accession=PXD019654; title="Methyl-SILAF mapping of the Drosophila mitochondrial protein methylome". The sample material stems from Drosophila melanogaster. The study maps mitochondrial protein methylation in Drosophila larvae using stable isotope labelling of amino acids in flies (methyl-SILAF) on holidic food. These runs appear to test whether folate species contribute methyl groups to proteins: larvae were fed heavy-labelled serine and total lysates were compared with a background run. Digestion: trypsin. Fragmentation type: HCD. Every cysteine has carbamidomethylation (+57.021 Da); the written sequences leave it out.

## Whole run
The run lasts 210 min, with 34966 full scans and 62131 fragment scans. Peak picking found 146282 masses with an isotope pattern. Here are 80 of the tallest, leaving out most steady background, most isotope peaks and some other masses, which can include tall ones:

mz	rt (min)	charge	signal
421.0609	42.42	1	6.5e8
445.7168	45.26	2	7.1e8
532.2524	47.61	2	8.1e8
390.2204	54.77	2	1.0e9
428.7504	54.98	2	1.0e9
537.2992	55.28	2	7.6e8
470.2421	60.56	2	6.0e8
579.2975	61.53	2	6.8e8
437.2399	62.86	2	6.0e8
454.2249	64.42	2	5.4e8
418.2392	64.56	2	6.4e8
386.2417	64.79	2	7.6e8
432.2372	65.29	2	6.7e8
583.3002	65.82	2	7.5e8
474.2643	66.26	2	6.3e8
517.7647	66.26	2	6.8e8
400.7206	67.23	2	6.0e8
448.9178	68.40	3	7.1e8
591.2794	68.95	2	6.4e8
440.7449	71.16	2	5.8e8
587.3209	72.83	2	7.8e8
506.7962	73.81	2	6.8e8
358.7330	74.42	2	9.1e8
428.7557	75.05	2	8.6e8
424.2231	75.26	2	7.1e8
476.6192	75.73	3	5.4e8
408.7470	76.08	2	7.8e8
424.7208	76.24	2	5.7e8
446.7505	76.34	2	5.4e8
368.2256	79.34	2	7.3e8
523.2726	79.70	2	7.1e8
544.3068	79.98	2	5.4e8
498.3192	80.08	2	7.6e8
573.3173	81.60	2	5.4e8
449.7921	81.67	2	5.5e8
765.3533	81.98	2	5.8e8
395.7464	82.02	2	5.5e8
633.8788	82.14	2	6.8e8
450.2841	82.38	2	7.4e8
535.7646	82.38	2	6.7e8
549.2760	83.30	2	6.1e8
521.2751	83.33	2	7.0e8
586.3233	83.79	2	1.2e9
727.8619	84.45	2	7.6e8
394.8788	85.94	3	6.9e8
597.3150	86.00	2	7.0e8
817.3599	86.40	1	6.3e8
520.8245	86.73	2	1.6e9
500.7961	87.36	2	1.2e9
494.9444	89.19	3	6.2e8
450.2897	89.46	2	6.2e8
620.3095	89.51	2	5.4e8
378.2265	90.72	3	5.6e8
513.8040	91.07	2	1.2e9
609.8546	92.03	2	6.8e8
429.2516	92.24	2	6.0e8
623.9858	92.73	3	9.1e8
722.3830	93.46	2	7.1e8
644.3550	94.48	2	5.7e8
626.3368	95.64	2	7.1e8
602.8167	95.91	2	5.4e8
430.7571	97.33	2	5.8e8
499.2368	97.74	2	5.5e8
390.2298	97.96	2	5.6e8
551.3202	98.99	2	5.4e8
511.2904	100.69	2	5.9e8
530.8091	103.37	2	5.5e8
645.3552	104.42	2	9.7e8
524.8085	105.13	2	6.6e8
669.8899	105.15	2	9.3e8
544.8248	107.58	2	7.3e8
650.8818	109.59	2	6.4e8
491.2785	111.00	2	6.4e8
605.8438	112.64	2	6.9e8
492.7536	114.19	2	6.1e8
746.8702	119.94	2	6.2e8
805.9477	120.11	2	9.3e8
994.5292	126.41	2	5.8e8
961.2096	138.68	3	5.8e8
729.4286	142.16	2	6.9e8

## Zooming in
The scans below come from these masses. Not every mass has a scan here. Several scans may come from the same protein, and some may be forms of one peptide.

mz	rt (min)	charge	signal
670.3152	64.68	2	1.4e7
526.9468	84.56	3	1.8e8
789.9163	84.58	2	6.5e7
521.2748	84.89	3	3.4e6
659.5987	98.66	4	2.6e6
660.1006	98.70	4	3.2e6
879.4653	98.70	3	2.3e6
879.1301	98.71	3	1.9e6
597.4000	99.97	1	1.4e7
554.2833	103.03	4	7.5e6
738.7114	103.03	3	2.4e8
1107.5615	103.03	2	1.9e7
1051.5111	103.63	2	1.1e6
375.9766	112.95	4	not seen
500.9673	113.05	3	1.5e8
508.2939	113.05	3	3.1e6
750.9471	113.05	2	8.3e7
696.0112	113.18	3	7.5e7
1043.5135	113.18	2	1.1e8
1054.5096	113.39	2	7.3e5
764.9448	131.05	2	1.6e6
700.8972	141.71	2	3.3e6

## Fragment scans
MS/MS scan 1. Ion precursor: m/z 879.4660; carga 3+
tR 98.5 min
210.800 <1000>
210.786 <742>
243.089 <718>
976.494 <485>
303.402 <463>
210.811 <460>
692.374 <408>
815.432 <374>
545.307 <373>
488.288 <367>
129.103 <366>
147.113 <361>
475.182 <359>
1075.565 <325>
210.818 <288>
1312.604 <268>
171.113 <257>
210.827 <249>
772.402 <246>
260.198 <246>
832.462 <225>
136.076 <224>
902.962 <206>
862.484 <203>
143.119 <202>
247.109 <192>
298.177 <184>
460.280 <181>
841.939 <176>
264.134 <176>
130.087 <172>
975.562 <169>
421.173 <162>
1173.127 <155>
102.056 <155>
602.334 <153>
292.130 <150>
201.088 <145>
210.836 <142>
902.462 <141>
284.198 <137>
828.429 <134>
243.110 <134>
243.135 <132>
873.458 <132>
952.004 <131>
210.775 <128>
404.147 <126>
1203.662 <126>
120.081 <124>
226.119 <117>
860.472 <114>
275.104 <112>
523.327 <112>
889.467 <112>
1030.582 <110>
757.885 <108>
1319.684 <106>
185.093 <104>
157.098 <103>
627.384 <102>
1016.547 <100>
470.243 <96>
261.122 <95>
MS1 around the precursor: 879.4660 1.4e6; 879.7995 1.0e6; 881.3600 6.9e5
Sequence: QYEALKVPYPQDKVSSQVDAEIK isolated at M+1 - 99%
Identified fragments:
976.494,y9
815.432,b7-NH3
488.288,int KVPY
129.103,y1-H2O
147.113,y1
475.182,b4-NH3
1075.565,y10
772.402,y14++
260.198,y2
832.462,b7
136.076,immonium Y
902.962,y16++ 13C
460.280,y4
264.134,a2
130.087,y1-NH3
421.173,b3
102.056,immonium E
602.334,y11++
292.130,b2
902.462,y16++
873.458,parent-NH3+++
952.004,y17++
404.147,b3-NH3
1203.662,y11
275.104,b2-NH3
889.467,y8

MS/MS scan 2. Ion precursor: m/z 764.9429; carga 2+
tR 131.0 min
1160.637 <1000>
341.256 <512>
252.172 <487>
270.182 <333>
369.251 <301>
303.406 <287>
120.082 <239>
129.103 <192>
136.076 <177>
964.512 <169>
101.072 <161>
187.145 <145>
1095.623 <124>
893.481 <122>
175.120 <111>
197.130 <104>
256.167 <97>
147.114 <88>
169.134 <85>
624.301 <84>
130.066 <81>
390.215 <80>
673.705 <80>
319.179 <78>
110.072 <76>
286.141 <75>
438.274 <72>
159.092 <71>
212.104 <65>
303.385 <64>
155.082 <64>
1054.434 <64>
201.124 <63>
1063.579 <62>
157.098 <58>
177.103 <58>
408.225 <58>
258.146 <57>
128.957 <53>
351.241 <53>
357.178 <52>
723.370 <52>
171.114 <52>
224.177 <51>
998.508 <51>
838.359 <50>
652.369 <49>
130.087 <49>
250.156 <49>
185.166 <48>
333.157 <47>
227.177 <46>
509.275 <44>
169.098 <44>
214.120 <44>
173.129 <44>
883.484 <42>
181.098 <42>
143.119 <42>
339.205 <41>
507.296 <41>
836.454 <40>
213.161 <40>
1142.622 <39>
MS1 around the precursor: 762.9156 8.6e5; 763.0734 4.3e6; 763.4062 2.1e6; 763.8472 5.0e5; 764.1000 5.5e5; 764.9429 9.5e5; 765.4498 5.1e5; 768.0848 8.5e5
Sequence: (fo)-KLVPVAGLVDSFQK - 60%; alternatively K(fo)LVPVAGLVDSFQK - 25%
The site of the modification is ambiguous.
Identified fragments for the leading candidate:
1160.637,y11
341.256,a3
252.172,b2-H2O
270.182,b2
369.251,b3
120.082,immonium F
129.103,a1
964.512,y9
101.072,immonium Q
893.481,y8
197.130,int VP
147.114,y1
169.134,int VP-CO
624.301,y5
438.274,int PVAGL
1063.579,y10
157.098,b1
258.146,y2-NH3
351.241,b3-H2O
723.370,y6
171.114,int VA
130.087,y1-NH3
185.166,int LV-CO
509.275,y4
143.119,int VA-CO
836.454,y7
213.161,int LV
1142.622,y11-H2O

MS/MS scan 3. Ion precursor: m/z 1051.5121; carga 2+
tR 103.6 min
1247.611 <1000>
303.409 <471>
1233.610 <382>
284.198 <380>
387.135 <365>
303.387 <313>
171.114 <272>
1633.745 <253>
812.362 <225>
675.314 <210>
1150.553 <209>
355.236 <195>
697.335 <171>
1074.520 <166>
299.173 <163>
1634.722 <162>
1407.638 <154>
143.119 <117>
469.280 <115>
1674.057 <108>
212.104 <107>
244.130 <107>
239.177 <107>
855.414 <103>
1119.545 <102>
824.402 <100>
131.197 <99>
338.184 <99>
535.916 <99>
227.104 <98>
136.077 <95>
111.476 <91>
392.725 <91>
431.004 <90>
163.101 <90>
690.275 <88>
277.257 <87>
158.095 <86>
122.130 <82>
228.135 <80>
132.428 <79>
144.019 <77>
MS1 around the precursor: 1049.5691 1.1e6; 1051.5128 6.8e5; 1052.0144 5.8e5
Sequence: AVLANPECPPQIDW(ox)ANYK - 70%
Identified fragments:
1247.611,y10
284.198,b3
387.135,int PEC
171.114,b2
1633.745,y13
812.362,y6
1150.553,y9
355.236,b4
697.335,y5
299.173,int LAN
1407.638,y11
143.119,a2
469.280,b5
212.104,int NP
855.414,b8
227.104,int PE
136.077,immonium Y

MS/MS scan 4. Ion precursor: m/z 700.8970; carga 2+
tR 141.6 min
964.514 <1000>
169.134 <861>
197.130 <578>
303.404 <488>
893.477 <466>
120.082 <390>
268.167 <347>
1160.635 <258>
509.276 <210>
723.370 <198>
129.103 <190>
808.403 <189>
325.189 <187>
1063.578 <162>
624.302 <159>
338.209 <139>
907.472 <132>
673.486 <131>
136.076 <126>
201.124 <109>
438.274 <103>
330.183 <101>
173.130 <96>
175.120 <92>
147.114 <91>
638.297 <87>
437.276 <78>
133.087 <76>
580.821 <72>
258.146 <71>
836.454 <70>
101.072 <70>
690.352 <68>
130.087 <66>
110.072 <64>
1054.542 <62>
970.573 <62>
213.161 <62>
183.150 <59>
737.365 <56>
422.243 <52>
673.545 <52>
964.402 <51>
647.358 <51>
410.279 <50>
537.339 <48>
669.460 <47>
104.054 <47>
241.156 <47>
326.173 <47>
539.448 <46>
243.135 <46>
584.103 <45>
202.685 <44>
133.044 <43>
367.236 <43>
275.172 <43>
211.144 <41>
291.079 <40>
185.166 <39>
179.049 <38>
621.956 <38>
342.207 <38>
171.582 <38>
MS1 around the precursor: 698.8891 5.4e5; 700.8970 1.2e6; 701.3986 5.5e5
Sequence: (fo)-LVPVAGLVDSFQK - 85%
Identified fragments:
964.514,y9
169.134,int VP-CO
197.130,int VP
893.477,y8
120.082,immonium F
268.167,int PVA
1160.635,y11
509.276,y4
723.370,y6
129.103,y1-H2O
325.189,int PVAG
1063.578,y10
624.302,y5
338.209,b3
438.274,int PVAGL
147.114,y1
437.276,b4
580.821,y11++
258.146,y2-NH3
836.454,y7
101.072,immonium Q
130.087,y1-NH3
213.161,a2
422.243,y3
537.339,int PVAGLV
241.156,b2
367.236,int VPVA
275.172,y2

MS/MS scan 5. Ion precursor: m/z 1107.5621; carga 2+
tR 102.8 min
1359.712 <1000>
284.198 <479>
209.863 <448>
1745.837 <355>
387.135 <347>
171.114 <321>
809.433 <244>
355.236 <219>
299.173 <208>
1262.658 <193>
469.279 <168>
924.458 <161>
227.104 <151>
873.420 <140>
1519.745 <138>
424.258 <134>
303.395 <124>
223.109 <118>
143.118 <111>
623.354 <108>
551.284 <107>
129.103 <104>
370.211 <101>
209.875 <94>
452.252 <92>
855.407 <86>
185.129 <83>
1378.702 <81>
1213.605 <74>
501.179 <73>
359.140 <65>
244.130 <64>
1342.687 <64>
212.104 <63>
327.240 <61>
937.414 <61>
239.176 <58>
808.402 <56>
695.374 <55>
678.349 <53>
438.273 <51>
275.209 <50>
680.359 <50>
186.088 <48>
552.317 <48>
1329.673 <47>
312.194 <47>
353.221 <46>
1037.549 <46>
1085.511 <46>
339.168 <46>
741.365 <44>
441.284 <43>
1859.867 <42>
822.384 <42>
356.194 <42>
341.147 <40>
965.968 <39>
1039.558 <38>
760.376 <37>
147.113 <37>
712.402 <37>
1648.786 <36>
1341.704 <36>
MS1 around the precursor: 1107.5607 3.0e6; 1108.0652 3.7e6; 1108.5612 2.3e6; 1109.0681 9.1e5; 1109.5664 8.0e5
Sequence: AVLANPECPPQIDWANYKK - 99%
Identified fragments:
1359.712,y11
284.198,b3
1745.837,y14
387.135,int PEC
171.114,b2
809.433,y6
355.236,b4
299.173,int LAN
1262.658,y10
469.279,b5
924.458,y7
227.104,int PE
873.420,y14++
1519.745,y12
143.118,a2
623.354,y5
551.284,int PPQID
129.103,y1-H2O
452.252,b5-NH3
855.407,b8
185.129,int LA
501.179,int NPEC
1342.687,y11-NH3
212.104,int NP
327.240,a4
695.374,b7
678.349,b7-NH3
438.273,y3
275.209,y2
680.359,y11++
186.088,int AN
552.317,y4
1037.549,y8
441.284,a5
341.147,int NPE
965.968,y16++
760.376,y12++
147.113,y1
1648.786,y13
1341.704,y11-H2O

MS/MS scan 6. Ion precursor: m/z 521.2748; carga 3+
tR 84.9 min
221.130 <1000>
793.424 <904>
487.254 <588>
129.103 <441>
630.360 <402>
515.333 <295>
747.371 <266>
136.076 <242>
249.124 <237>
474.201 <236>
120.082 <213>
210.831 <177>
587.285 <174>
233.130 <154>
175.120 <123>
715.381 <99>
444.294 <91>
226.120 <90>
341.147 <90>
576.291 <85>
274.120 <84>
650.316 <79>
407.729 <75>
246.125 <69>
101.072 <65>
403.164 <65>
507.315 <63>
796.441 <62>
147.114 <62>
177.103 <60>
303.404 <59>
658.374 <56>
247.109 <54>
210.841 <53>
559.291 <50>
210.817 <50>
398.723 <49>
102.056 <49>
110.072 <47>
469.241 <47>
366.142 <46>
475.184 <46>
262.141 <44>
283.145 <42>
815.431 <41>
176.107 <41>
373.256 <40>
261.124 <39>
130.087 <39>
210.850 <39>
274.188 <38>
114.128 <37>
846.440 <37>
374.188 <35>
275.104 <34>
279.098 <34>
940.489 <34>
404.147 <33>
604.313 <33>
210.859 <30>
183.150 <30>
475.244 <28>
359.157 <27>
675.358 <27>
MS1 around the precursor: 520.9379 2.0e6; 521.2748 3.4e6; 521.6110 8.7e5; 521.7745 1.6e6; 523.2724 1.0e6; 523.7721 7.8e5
Sequence: (pyro)-QYEALKVPYPQDK - 90%
Identified fragments:
487.254,y4
129.103,y1-H2O
747.371,y6
136.076,immonium Y
341.147,int PQD
650.316,y5
101.072,immonium Q
147.114,y1
247.109,a2
102.056,immonium E
469.241,y4-H2O
475.184,b4
262.141,y2
815.431,b7
130.087,y1-NH3
846.440,y7
374.188,y6++
275.104,b2
404.147,b3

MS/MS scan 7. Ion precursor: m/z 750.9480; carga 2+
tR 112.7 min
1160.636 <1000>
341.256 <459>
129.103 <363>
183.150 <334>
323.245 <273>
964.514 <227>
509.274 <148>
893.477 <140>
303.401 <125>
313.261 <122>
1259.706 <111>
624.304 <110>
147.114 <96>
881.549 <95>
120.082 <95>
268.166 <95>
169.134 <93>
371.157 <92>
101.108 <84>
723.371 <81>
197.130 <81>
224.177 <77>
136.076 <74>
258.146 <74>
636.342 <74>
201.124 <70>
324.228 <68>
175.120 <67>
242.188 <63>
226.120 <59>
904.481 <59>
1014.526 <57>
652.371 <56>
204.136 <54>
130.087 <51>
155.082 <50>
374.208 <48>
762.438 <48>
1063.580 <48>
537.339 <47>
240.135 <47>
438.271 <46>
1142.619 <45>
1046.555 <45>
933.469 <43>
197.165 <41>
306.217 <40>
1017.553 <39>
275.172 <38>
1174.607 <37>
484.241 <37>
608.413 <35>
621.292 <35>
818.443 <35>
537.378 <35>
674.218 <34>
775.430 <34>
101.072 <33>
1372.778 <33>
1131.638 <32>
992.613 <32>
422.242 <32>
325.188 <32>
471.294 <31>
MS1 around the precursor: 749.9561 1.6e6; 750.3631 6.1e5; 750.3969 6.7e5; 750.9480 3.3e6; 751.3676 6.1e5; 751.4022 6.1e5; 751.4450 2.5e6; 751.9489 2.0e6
Against scan 4, this peptide measures about 100.10 Da heavier. Recurring here: that scan's y3, y4, y5, y6, y8, y9, y10 and y11. Moved by the same mass: scan 4's b2 to 341.256 (b3 here), b4 to 537.378 (b5 here).
Sequence: KLVPVAGLVDSFQK - 99%
Identified fragments:
1160.636,y11
341.256,b3
129.103,y1-H2O
323.245,b3-H2O
964.514,y9
509.274,y4
893.477,y8
313.261,a3
1259.706,y12
624.304,y5
147.114,y1
120.082,immonium F
268.166,int PVA
169.134,int VP-CO
101.108,a1
723.371,y6
197.130,int VP
224.177,b2-H2O
258.146,y2-NH3
324.228,b3-NH3
242.188,b2
130.087,y1-NH3
1063.580,y10
537.339,int PVAGLV
438.271,int PVAGL
1142.619,y11-H2O
1046.555,y10-NH3
275.172,y2
608.413,b6
818.443,y7-H2O
537.378,b5
101.072,immonium Q
1372.778,y13
992.613,b10
422.242,y3
325.188,int PVAG

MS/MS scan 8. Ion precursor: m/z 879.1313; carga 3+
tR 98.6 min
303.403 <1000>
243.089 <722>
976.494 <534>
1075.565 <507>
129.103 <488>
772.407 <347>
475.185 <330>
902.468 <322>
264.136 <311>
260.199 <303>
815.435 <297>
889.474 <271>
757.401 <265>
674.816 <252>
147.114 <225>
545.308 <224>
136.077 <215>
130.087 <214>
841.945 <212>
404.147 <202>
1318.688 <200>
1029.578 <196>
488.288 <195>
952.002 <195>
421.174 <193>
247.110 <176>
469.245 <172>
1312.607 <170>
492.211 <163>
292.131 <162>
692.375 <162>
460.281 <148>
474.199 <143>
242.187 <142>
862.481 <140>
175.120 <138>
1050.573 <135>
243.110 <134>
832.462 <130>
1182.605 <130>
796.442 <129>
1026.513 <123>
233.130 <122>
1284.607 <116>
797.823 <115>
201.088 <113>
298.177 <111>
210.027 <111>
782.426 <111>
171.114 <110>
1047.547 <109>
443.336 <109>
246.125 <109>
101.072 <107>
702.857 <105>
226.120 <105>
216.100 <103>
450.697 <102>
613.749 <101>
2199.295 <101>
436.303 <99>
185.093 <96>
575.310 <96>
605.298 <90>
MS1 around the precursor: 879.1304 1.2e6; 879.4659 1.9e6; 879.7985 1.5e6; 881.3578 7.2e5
Sequence: QYEALKVPYPQDKVSSQVDAEIK - 99%
Identified fragments:
976.494,y9
1075.565,y10
129.103,y1-H2O
772.407,y14++
475.185,b4-NH3
902.468,y16++
264.136,a2
260.199,y2
815.435,b7-NH3
889.474,y8
147.114,y1
136.077,immonium Y
130.087,y1-NH3
404.147,b3-NH3
1318.688,y12
488.288,int KVPY
952.002,y17++
421.174,b3
469.245,int PQDK
492.211,b4
292.131,b2
460.281,y4
474.199,b4-H2O
242.187,y2-H2O
832.462,b7
201.088,int EA
101.072,a1
226.120,int PQ
216.100,int SQ
575.310,y5
605.298,b5

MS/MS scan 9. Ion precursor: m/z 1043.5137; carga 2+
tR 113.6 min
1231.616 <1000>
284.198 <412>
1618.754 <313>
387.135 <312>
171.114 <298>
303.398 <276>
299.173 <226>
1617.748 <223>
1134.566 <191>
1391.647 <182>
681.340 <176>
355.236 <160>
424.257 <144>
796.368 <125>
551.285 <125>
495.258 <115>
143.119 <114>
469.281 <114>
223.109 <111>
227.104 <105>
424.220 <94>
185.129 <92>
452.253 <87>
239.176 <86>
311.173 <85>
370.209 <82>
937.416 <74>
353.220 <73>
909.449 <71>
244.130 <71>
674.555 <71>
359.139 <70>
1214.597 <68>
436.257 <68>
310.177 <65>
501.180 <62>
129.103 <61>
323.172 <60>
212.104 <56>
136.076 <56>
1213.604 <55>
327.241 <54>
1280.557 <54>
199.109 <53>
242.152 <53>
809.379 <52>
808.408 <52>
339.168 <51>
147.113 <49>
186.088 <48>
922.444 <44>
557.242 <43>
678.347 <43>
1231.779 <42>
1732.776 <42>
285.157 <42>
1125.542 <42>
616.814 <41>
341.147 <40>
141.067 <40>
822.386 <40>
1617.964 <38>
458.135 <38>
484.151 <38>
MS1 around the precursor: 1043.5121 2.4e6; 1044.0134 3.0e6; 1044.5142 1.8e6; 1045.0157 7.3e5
Against scan 5, the neutral mass is about 128.10 Da lighter. The peaks in common include scan 5's b2, b3, b4, b5 and y1. Moved by the same mass: that scan's y3 to 310.177 (y2 here), y4 to 424.220 (y3 here), y5 to 495.258 (y4 here), y6 to 681.340 (y5 here), y7 to 796.368 (y6 here).
Sequence: AVLANPECPPQIDWANYK - 99%
Identified fragments:
1231.616,y10
284.198,b3
1618.754,y13 13C
387.135,int PEC
171.114,b2
299.173,int LAN
1617.748,y13
1134.566,y9
1391.647,y11
681.340,y5
355.236,b4
796.368,y6
551.285,int PPQID
495.258,y4
143.119,a2
469.281,b5
227.104,int PE
424.220,y3
185.129,int LA
452.253,b5-NH3
909.449,y7
1214.597,y10-NH3
436.257,int PPQI
310.177,y2
501.180,int NPEC
129.103,y1-H2O
323.172,int PPQ
212.104,int NP
136.076,immonium Y
1213.604,y10-H2O
327.241,a4
199.109,int PE-CO
242.152,int QI
809.379,y13++
147.113,y1
186.088,int AN
678.347,b7-NH3
341.147,int NPE

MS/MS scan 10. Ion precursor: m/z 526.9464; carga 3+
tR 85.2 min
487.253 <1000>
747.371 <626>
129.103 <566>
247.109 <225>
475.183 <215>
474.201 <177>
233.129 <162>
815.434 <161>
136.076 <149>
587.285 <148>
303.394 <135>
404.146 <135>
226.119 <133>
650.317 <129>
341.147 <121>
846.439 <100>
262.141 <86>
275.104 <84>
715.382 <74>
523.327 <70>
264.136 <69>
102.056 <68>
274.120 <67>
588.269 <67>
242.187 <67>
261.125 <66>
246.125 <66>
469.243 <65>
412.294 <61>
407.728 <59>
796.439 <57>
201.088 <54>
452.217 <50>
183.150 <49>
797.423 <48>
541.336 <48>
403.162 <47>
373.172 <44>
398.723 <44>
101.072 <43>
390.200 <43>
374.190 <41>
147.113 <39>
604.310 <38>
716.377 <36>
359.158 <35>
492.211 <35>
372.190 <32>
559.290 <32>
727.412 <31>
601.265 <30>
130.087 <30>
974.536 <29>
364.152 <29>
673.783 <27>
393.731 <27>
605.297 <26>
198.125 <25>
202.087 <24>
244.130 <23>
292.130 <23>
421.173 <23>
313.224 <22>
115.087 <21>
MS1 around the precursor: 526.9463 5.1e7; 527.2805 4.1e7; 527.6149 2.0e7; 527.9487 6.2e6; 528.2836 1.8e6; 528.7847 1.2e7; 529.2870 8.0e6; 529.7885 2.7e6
Relative to scan 6, the neutral mass is about 17.01 Da heavier. Recurring here: scan 6's y1, y2, y4, y5, y6, y6++ and y7. Shifted by that mass: scan 6's b4 to 492.211.
Sequence: QYEALKVPYPQDK - 99%
Identified fragments:
487.253,y4
747.371,y6
129.103,y1-H2O
475.183,b4-NH3
474.201,b4-H2O
233.129,int PY-CO
815.434,b7-NH3
136.076,immonium Y
587.285,b5-H2O
404.146,b3-NH3
226.119,int PQ
650.317,y5
341.147,int PQD
846.439,y7
262.141,y2
275.104,b2-NH3
715.382,b6-H2O
264.136,a2
102.056,immonium E
274.120,b2-H2O
588.269,b5-NH3
242.187,int LK
261.125,int PY
469.243,y4-H2O
412.294,int ALKV
407.728,b7-H2O++
201.088,int EA
403.162,b3-H2O
373.172,y3-NH3
101.072,a1
390.200,y3
374.190,y6++
147.113,y1
492.211,b4
372.190,y3-H2O
601.265,int PYPQD
130.087,y1-NH3
974.536,y8
364.152,int YEA
605.297,b5
198.125,int PQ-CO
244.130,y4++
292.130,b2
421.173,b3
313.224,int ALK

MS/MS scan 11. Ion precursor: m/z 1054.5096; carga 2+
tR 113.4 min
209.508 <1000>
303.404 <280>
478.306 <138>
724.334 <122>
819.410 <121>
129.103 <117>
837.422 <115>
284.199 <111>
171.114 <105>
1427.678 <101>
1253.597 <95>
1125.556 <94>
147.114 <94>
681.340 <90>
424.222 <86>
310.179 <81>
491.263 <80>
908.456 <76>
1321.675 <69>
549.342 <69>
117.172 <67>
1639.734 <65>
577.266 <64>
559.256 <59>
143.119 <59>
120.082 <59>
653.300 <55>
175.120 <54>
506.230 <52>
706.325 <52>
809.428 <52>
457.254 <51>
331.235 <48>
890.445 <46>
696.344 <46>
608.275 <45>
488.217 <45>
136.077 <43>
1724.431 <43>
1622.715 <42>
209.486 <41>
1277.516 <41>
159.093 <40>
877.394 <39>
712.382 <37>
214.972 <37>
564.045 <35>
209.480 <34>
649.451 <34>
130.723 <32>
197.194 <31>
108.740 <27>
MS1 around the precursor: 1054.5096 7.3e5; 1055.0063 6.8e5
Relative to scan 9, the neutral mass is about 21.99 Da heavier. The peaks in common include scan 9's b2, b3, y1, y2, y3 and y5. Shifted by that mass: scan 9's y10 to 1253.597, y13 to 1639.734.
Sequence: AVLANPECPPQIDWANYK + a sodium ion in place of a proton (+21.982 Da) (site open) - 90%
Identified fragments:
129.103,y1-H2O
284.199,b3
171.114,b2
1427.678,b13
1253.597,y10
147.114,y1
681.340,y5
424.222,y3
310.179,y2
1639.734,y13
143.119,a2
136.077,immonium Y
1622.715,y13-NH3
159.093,immonium W
877.394,y14++

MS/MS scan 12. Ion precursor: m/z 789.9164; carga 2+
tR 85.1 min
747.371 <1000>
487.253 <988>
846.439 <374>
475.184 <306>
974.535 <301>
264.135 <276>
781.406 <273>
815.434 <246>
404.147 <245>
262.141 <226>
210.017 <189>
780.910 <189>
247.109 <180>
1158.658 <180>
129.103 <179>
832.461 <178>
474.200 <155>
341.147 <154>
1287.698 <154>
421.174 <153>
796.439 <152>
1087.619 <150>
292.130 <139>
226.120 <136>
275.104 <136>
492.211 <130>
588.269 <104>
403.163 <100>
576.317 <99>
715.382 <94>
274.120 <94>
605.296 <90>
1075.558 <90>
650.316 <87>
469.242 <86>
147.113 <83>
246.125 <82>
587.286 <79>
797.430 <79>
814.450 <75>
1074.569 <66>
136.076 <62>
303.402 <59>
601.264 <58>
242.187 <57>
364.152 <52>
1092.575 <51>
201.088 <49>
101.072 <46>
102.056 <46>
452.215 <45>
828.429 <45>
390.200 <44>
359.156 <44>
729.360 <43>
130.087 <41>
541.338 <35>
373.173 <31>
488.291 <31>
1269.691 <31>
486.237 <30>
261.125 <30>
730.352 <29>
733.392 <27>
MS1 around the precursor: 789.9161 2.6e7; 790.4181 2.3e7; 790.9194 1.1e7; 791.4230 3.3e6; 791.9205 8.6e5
Same neutral mass as scan 10, in a different charge state and at about the same time. The peaks in common include that scan's y1, y2, y3, y4, y5, y6, y7 and y8.
Sequence: QYEALKVPYPQDK - 99%
Identified fragments:
747.371,y6
487.253,y4
846.439,y7
475.184,b4-NH3
974.535,y8
264.135,a2
781.406,parent-NH3++
815.434,b7-NH3
404.147,b3-NH3
262.141,y2
780.910,parent-H2O++
1158.658,y10
129.103,y1-H2O
832.461,b7
474.200,b4-H2O
341.147,int PQD
1287.698,y11
421.174,b3
1087.619,y9
292.130,b2
226.120,int PQ
275.104,b2-NH3
492.211,b4
588.269,b5-NH3
403.163,b3-H2O
715.382,b6-H2O
274.120,b2-H2O
605.296,b5
1075.558,b9-NH3
650.316,y5
469.242,y4-H2O
147.113,y1
587.286,b5-H2O
814.450,b7-H2O
1074.569,b9-H2O
136.076,immonium Y
601.264,int PYPQD
242.187,int LK
364.152,int YEA
1092.575,b9
201.088,int EA
101.072,a1
102.056,immonium E
828.429,y7-H2O
390.200,y3
729.360,y6-H2O
130.087,y1-NH3
373.173,y3-NH3
488.291,int KVPY
1269.691,y11-H2O
486.237,int PYPQ
261.125,int PY
733.392,b6

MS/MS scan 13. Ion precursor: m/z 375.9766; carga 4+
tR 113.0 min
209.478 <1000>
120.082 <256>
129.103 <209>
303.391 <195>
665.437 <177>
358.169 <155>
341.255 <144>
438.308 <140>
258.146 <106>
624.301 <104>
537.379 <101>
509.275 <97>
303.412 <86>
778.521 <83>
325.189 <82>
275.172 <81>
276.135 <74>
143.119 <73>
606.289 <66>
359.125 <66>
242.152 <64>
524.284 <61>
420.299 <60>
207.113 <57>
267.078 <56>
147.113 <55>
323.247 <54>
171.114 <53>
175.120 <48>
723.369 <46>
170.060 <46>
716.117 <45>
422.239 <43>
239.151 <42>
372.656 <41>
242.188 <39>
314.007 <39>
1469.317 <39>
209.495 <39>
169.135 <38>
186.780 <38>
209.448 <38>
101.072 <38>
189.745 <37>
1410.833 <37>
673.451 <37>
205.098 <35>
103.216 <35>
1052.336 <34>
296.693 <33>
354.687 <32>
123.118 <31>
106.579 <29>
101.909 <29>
Same neutral mass as scan 7, in a different charge state and at about the same time. Recurring here: that scan's b3, b5, y1, y2, y3, y4, y5 and y6.
Sequence: KLVPVAGLVDSFQK - 99%
Identified fragments:
120.082,immonium F
129.103,y1-H2O
665.437,b7
341.255,b3
438.308,b4
258.146,y2-NH3
624.301,y5
537.379,b5
509.275,y4
778.521,b8
325.189,int PVAG
275.172,y2
606.289,y5-H2O
242.152,int AGL
420.299,b4-H2O
147.113,y1
323.247,b3-H2O
723.369,y6
422.239,y3
242.188,b2
101.072,immonium Q

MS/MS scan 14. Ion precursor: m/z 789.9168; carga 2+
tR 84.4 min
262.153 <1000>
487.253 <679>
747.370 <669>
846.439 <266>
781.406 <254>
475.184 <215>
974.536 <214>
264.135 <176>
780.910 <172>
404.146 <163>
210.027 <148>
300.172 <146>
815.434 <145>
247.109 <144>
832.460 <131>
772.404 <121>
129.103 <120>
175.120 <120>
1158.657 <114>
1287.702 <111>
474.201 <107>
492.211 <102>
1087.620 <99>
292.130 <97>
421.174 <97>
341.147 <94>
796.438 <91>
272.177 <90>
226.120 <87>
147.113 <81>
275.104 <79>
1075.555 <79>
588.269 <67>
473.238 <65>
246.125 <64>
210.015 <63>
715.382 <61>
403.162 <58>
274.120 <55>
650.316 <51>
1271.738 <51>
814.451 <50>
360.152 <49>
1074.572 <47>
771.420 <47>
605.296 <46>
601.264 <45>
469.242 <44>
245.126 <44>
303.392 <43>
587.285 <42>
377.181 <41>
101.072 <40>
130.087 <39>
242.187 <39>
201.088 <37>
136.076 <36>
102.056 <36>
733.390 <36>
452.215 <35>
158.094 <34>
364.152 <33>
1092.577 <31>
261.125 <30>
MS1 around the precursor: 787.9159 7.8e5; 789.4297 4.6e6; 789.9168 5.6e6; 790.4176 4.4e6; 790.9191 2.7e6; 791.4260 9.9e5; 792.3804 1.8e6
Same precursor as scan 12. The peaks in common include that scan's y4, y5, y6, y7, y8, y9, y10 and y11.
Sequence: QYEALKVPYPQDK - 99%
Identified fragments:
487.253,y4
747.370,y6
846.439,y7
781.406,parent-NH3++
475.184,b4-NH3
974.536,y8
264.135,a2
780.910,parent-H2O++
404.146,b3-NH3
815.434,b7-NH3
832.460,b7
129.103,y1-H2O
1158.657,y10
1287.702,y11
474.201,b4-H2O
492.211,b4
1087.620,y9
292.130,b2
421.174,b3
341.147,int PQD
226.120,int PQ
147.113,y1
275.104,b2-NH3
1075.555,b9-NH3
588.269,b5-NH3
715.382,b6-H2O
403.162,b3-H2O
274.120,b2-H2O
650.316,y5
814.451,b7-H2O
1074.572,b9-H2O
605.296,b5
601.264,int PYPQD
469.242,y4-H2O
587.285,b5-H2O
101.072,a1
130.087,y1-NH3
242.187,int LK
201.088,int EA
136.076,immonium Y
102.056,immonium E
733.390,b6
364.152,int YEA
1092.577,b9
261.125,int PY

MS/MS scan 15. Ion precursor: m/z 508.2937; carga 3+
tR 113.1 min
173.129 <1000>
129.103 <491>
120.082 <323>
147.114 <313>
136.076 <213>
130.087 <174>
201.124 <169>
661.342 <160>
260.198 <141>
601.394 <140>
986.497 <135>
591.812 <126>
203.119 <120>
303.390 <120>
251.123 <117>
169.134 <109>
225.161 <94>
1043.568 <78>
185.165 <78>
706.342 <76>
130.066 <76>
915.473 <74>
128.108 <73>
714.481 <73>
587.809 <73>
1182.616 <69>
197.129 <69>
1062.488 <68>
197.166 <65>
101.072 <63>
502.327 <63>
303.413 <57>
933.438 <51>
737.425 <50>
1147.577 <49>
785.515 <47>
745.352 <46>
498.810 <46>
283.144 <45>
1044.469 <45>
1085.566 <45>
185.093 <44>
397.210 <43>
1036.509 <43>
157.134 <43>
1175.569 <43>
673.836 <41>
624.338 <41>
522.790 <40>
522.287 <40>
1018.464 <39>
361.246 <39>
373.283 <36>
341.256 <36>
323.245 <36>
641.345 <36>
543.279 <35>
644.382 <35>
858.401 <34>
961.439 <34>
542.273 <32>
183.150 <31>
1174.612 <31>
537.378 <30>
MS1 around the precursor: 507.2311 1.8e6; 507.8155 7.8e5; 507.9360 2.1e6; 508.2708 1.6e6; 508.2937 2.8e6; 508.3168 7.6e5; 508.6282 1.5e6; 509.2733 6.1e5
Sequence: KLVPVAGLVDSFQK with a sodium ion in place of a proton (+21.982 Da) (unlocalised) - 40%
Identified fragments:
129.103,y1-H2O
120.082,immonium F
147.114,y1
130.087,y1-NH3
986.497,y9
591.812,y11++
225.161,b2-NH3
1182.616,y11
101.072,immonium Q
745.352,y6
1085.566,y10
341.256,b3
323.245,b3-H2O
641.345,y12++
537.378,b5

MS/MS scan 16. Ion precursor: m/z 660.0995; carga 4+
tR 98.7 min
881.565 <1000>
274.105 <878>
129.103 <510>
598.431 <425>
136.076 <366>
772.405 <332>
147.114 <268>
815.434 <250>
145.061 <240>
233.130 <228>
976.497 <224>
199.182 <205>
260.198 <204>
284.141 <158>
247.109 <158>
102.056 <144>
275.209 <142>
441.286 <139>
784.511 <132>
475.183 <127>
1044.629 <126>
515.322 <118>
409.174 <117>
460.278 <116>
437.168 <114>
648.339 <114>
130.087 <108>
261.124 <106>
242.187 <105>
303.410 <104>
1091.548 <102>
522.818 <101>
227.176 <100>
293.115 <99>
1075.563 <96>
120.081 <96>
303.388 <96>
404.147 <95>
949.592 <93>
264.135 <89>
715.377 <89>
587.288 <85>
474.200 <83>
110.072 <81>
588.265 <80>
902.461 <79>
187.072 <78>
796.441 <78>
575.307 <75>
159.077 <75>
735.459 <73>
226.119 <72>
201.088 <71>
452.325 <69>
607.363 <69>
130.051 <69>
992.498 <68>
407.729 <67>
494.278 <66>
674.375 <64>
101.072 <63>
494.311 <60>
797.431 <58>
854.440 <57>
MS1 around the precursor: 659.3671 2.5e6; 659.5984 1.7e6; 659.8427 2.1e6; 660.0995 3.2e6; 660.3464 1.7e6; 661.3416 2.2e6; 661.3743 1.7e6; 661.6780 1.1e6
Sequence: QYEALKVPYPQDKVSSQVDAEIK isolated at M+2 - 90%
Identified fragments:
129.103,y1-H2O
136.076,immonium Y
772.405,y14++
147.114,y1
815.434,b7-NH3
976.497,y9
260.198,y2
102.056,immonium E
475.183,b4-NH3
460.278,y4
130.087,y1-NH3
242.187,y2-H2O
1075.563,y10
404.147,b3-NH3
264.135,a2
715.377,b6-H2O
587.288,b5-H2O
474.200,b4-H2O
588.265,b5-NH3
902.461,y16++
575.307,y5
407.729,b7-H2O++
674.375,y6
101.072,a1

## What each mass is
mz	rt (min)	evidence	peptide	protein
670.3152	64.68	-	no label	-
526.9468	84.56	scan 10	QYEALKVPYPQDK	ATPsynD
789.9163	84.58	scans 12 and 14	QYEALKVPYPQDK	ATPsynD
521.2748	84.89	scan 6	(pyro)-QYEALKVPYPQDK	ATPsynD
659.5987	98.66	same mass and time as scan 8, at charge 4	QYEALKVPYPQDKVSSQVDAEIK	ATPsynD
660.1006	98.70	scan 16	QYEALKVPYPQDKVSSQVDAEIK isolated at M+2	ATPsynD
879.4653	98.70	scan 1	QYEALKVPYPQDKVSSQVDAEIK isolated at M+1	ATPsynD
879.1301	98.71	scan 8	QYEALKVPYPQDKVSSQVDAEIK	ATPsynD
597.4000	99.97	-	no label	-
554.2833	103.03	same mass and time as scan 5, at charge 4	AVLANPECPPQIDWANYKK	ATPsynD
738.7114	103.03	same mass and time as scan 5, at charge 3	AVLANPECPPQIDWANYKK	ATPsynD
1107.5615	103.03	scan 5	AVLANPECPPQIDWANYKK	ATPsynD
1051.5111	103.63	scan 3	AVLANPECPPQIDW(ox)ANYK (uncertain)	ATPsynD, if the peptide is right
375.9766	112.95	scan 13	KLVPVAGLVDSFQK	ATPsynD
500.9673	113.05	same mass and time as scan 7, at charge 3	KLVPVAGLVDSFQK	ATPsynD
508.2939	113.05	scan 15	KLVPVAGLVDSFQK and a sodium ion in place of a proton (+21.982 Da), position not fixed by the fragments (only a guess)	ATPsynD, if the peptide is right
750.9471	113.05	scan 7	KLVPVAGLVDSFQK	ATPsynD
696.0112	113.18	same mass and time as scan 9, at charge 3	AVLANPECPPQIDWANYK	ATPsynD
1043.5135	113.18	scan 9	AVLANPECPPQIDWANYK	ATPsynD
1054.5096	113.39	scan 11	AVLANPECPPQIDWANYK and a sodium ion in place of a proton (+21.982 Da), position not fixed by the fragments	ATPsynD
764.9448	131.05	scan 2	(fo)-KLVPVAGLVDSFQK (site uncertain)	ATPsynD
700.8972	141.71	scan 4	(fo)-LVPVAGLVDSFQK	ATPsynD

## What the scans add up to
- Scans 1, 2, 4, 5, 6, 7, 8, 9, 10, 11, 12, 13, 14 and 16: 6 peptides of ATP synthase subunit d, mitochondrial (ATPsynD, Q24251). These scans cover residues 41-95 of its 178 residues. Scans 3 and 15 may belong here too.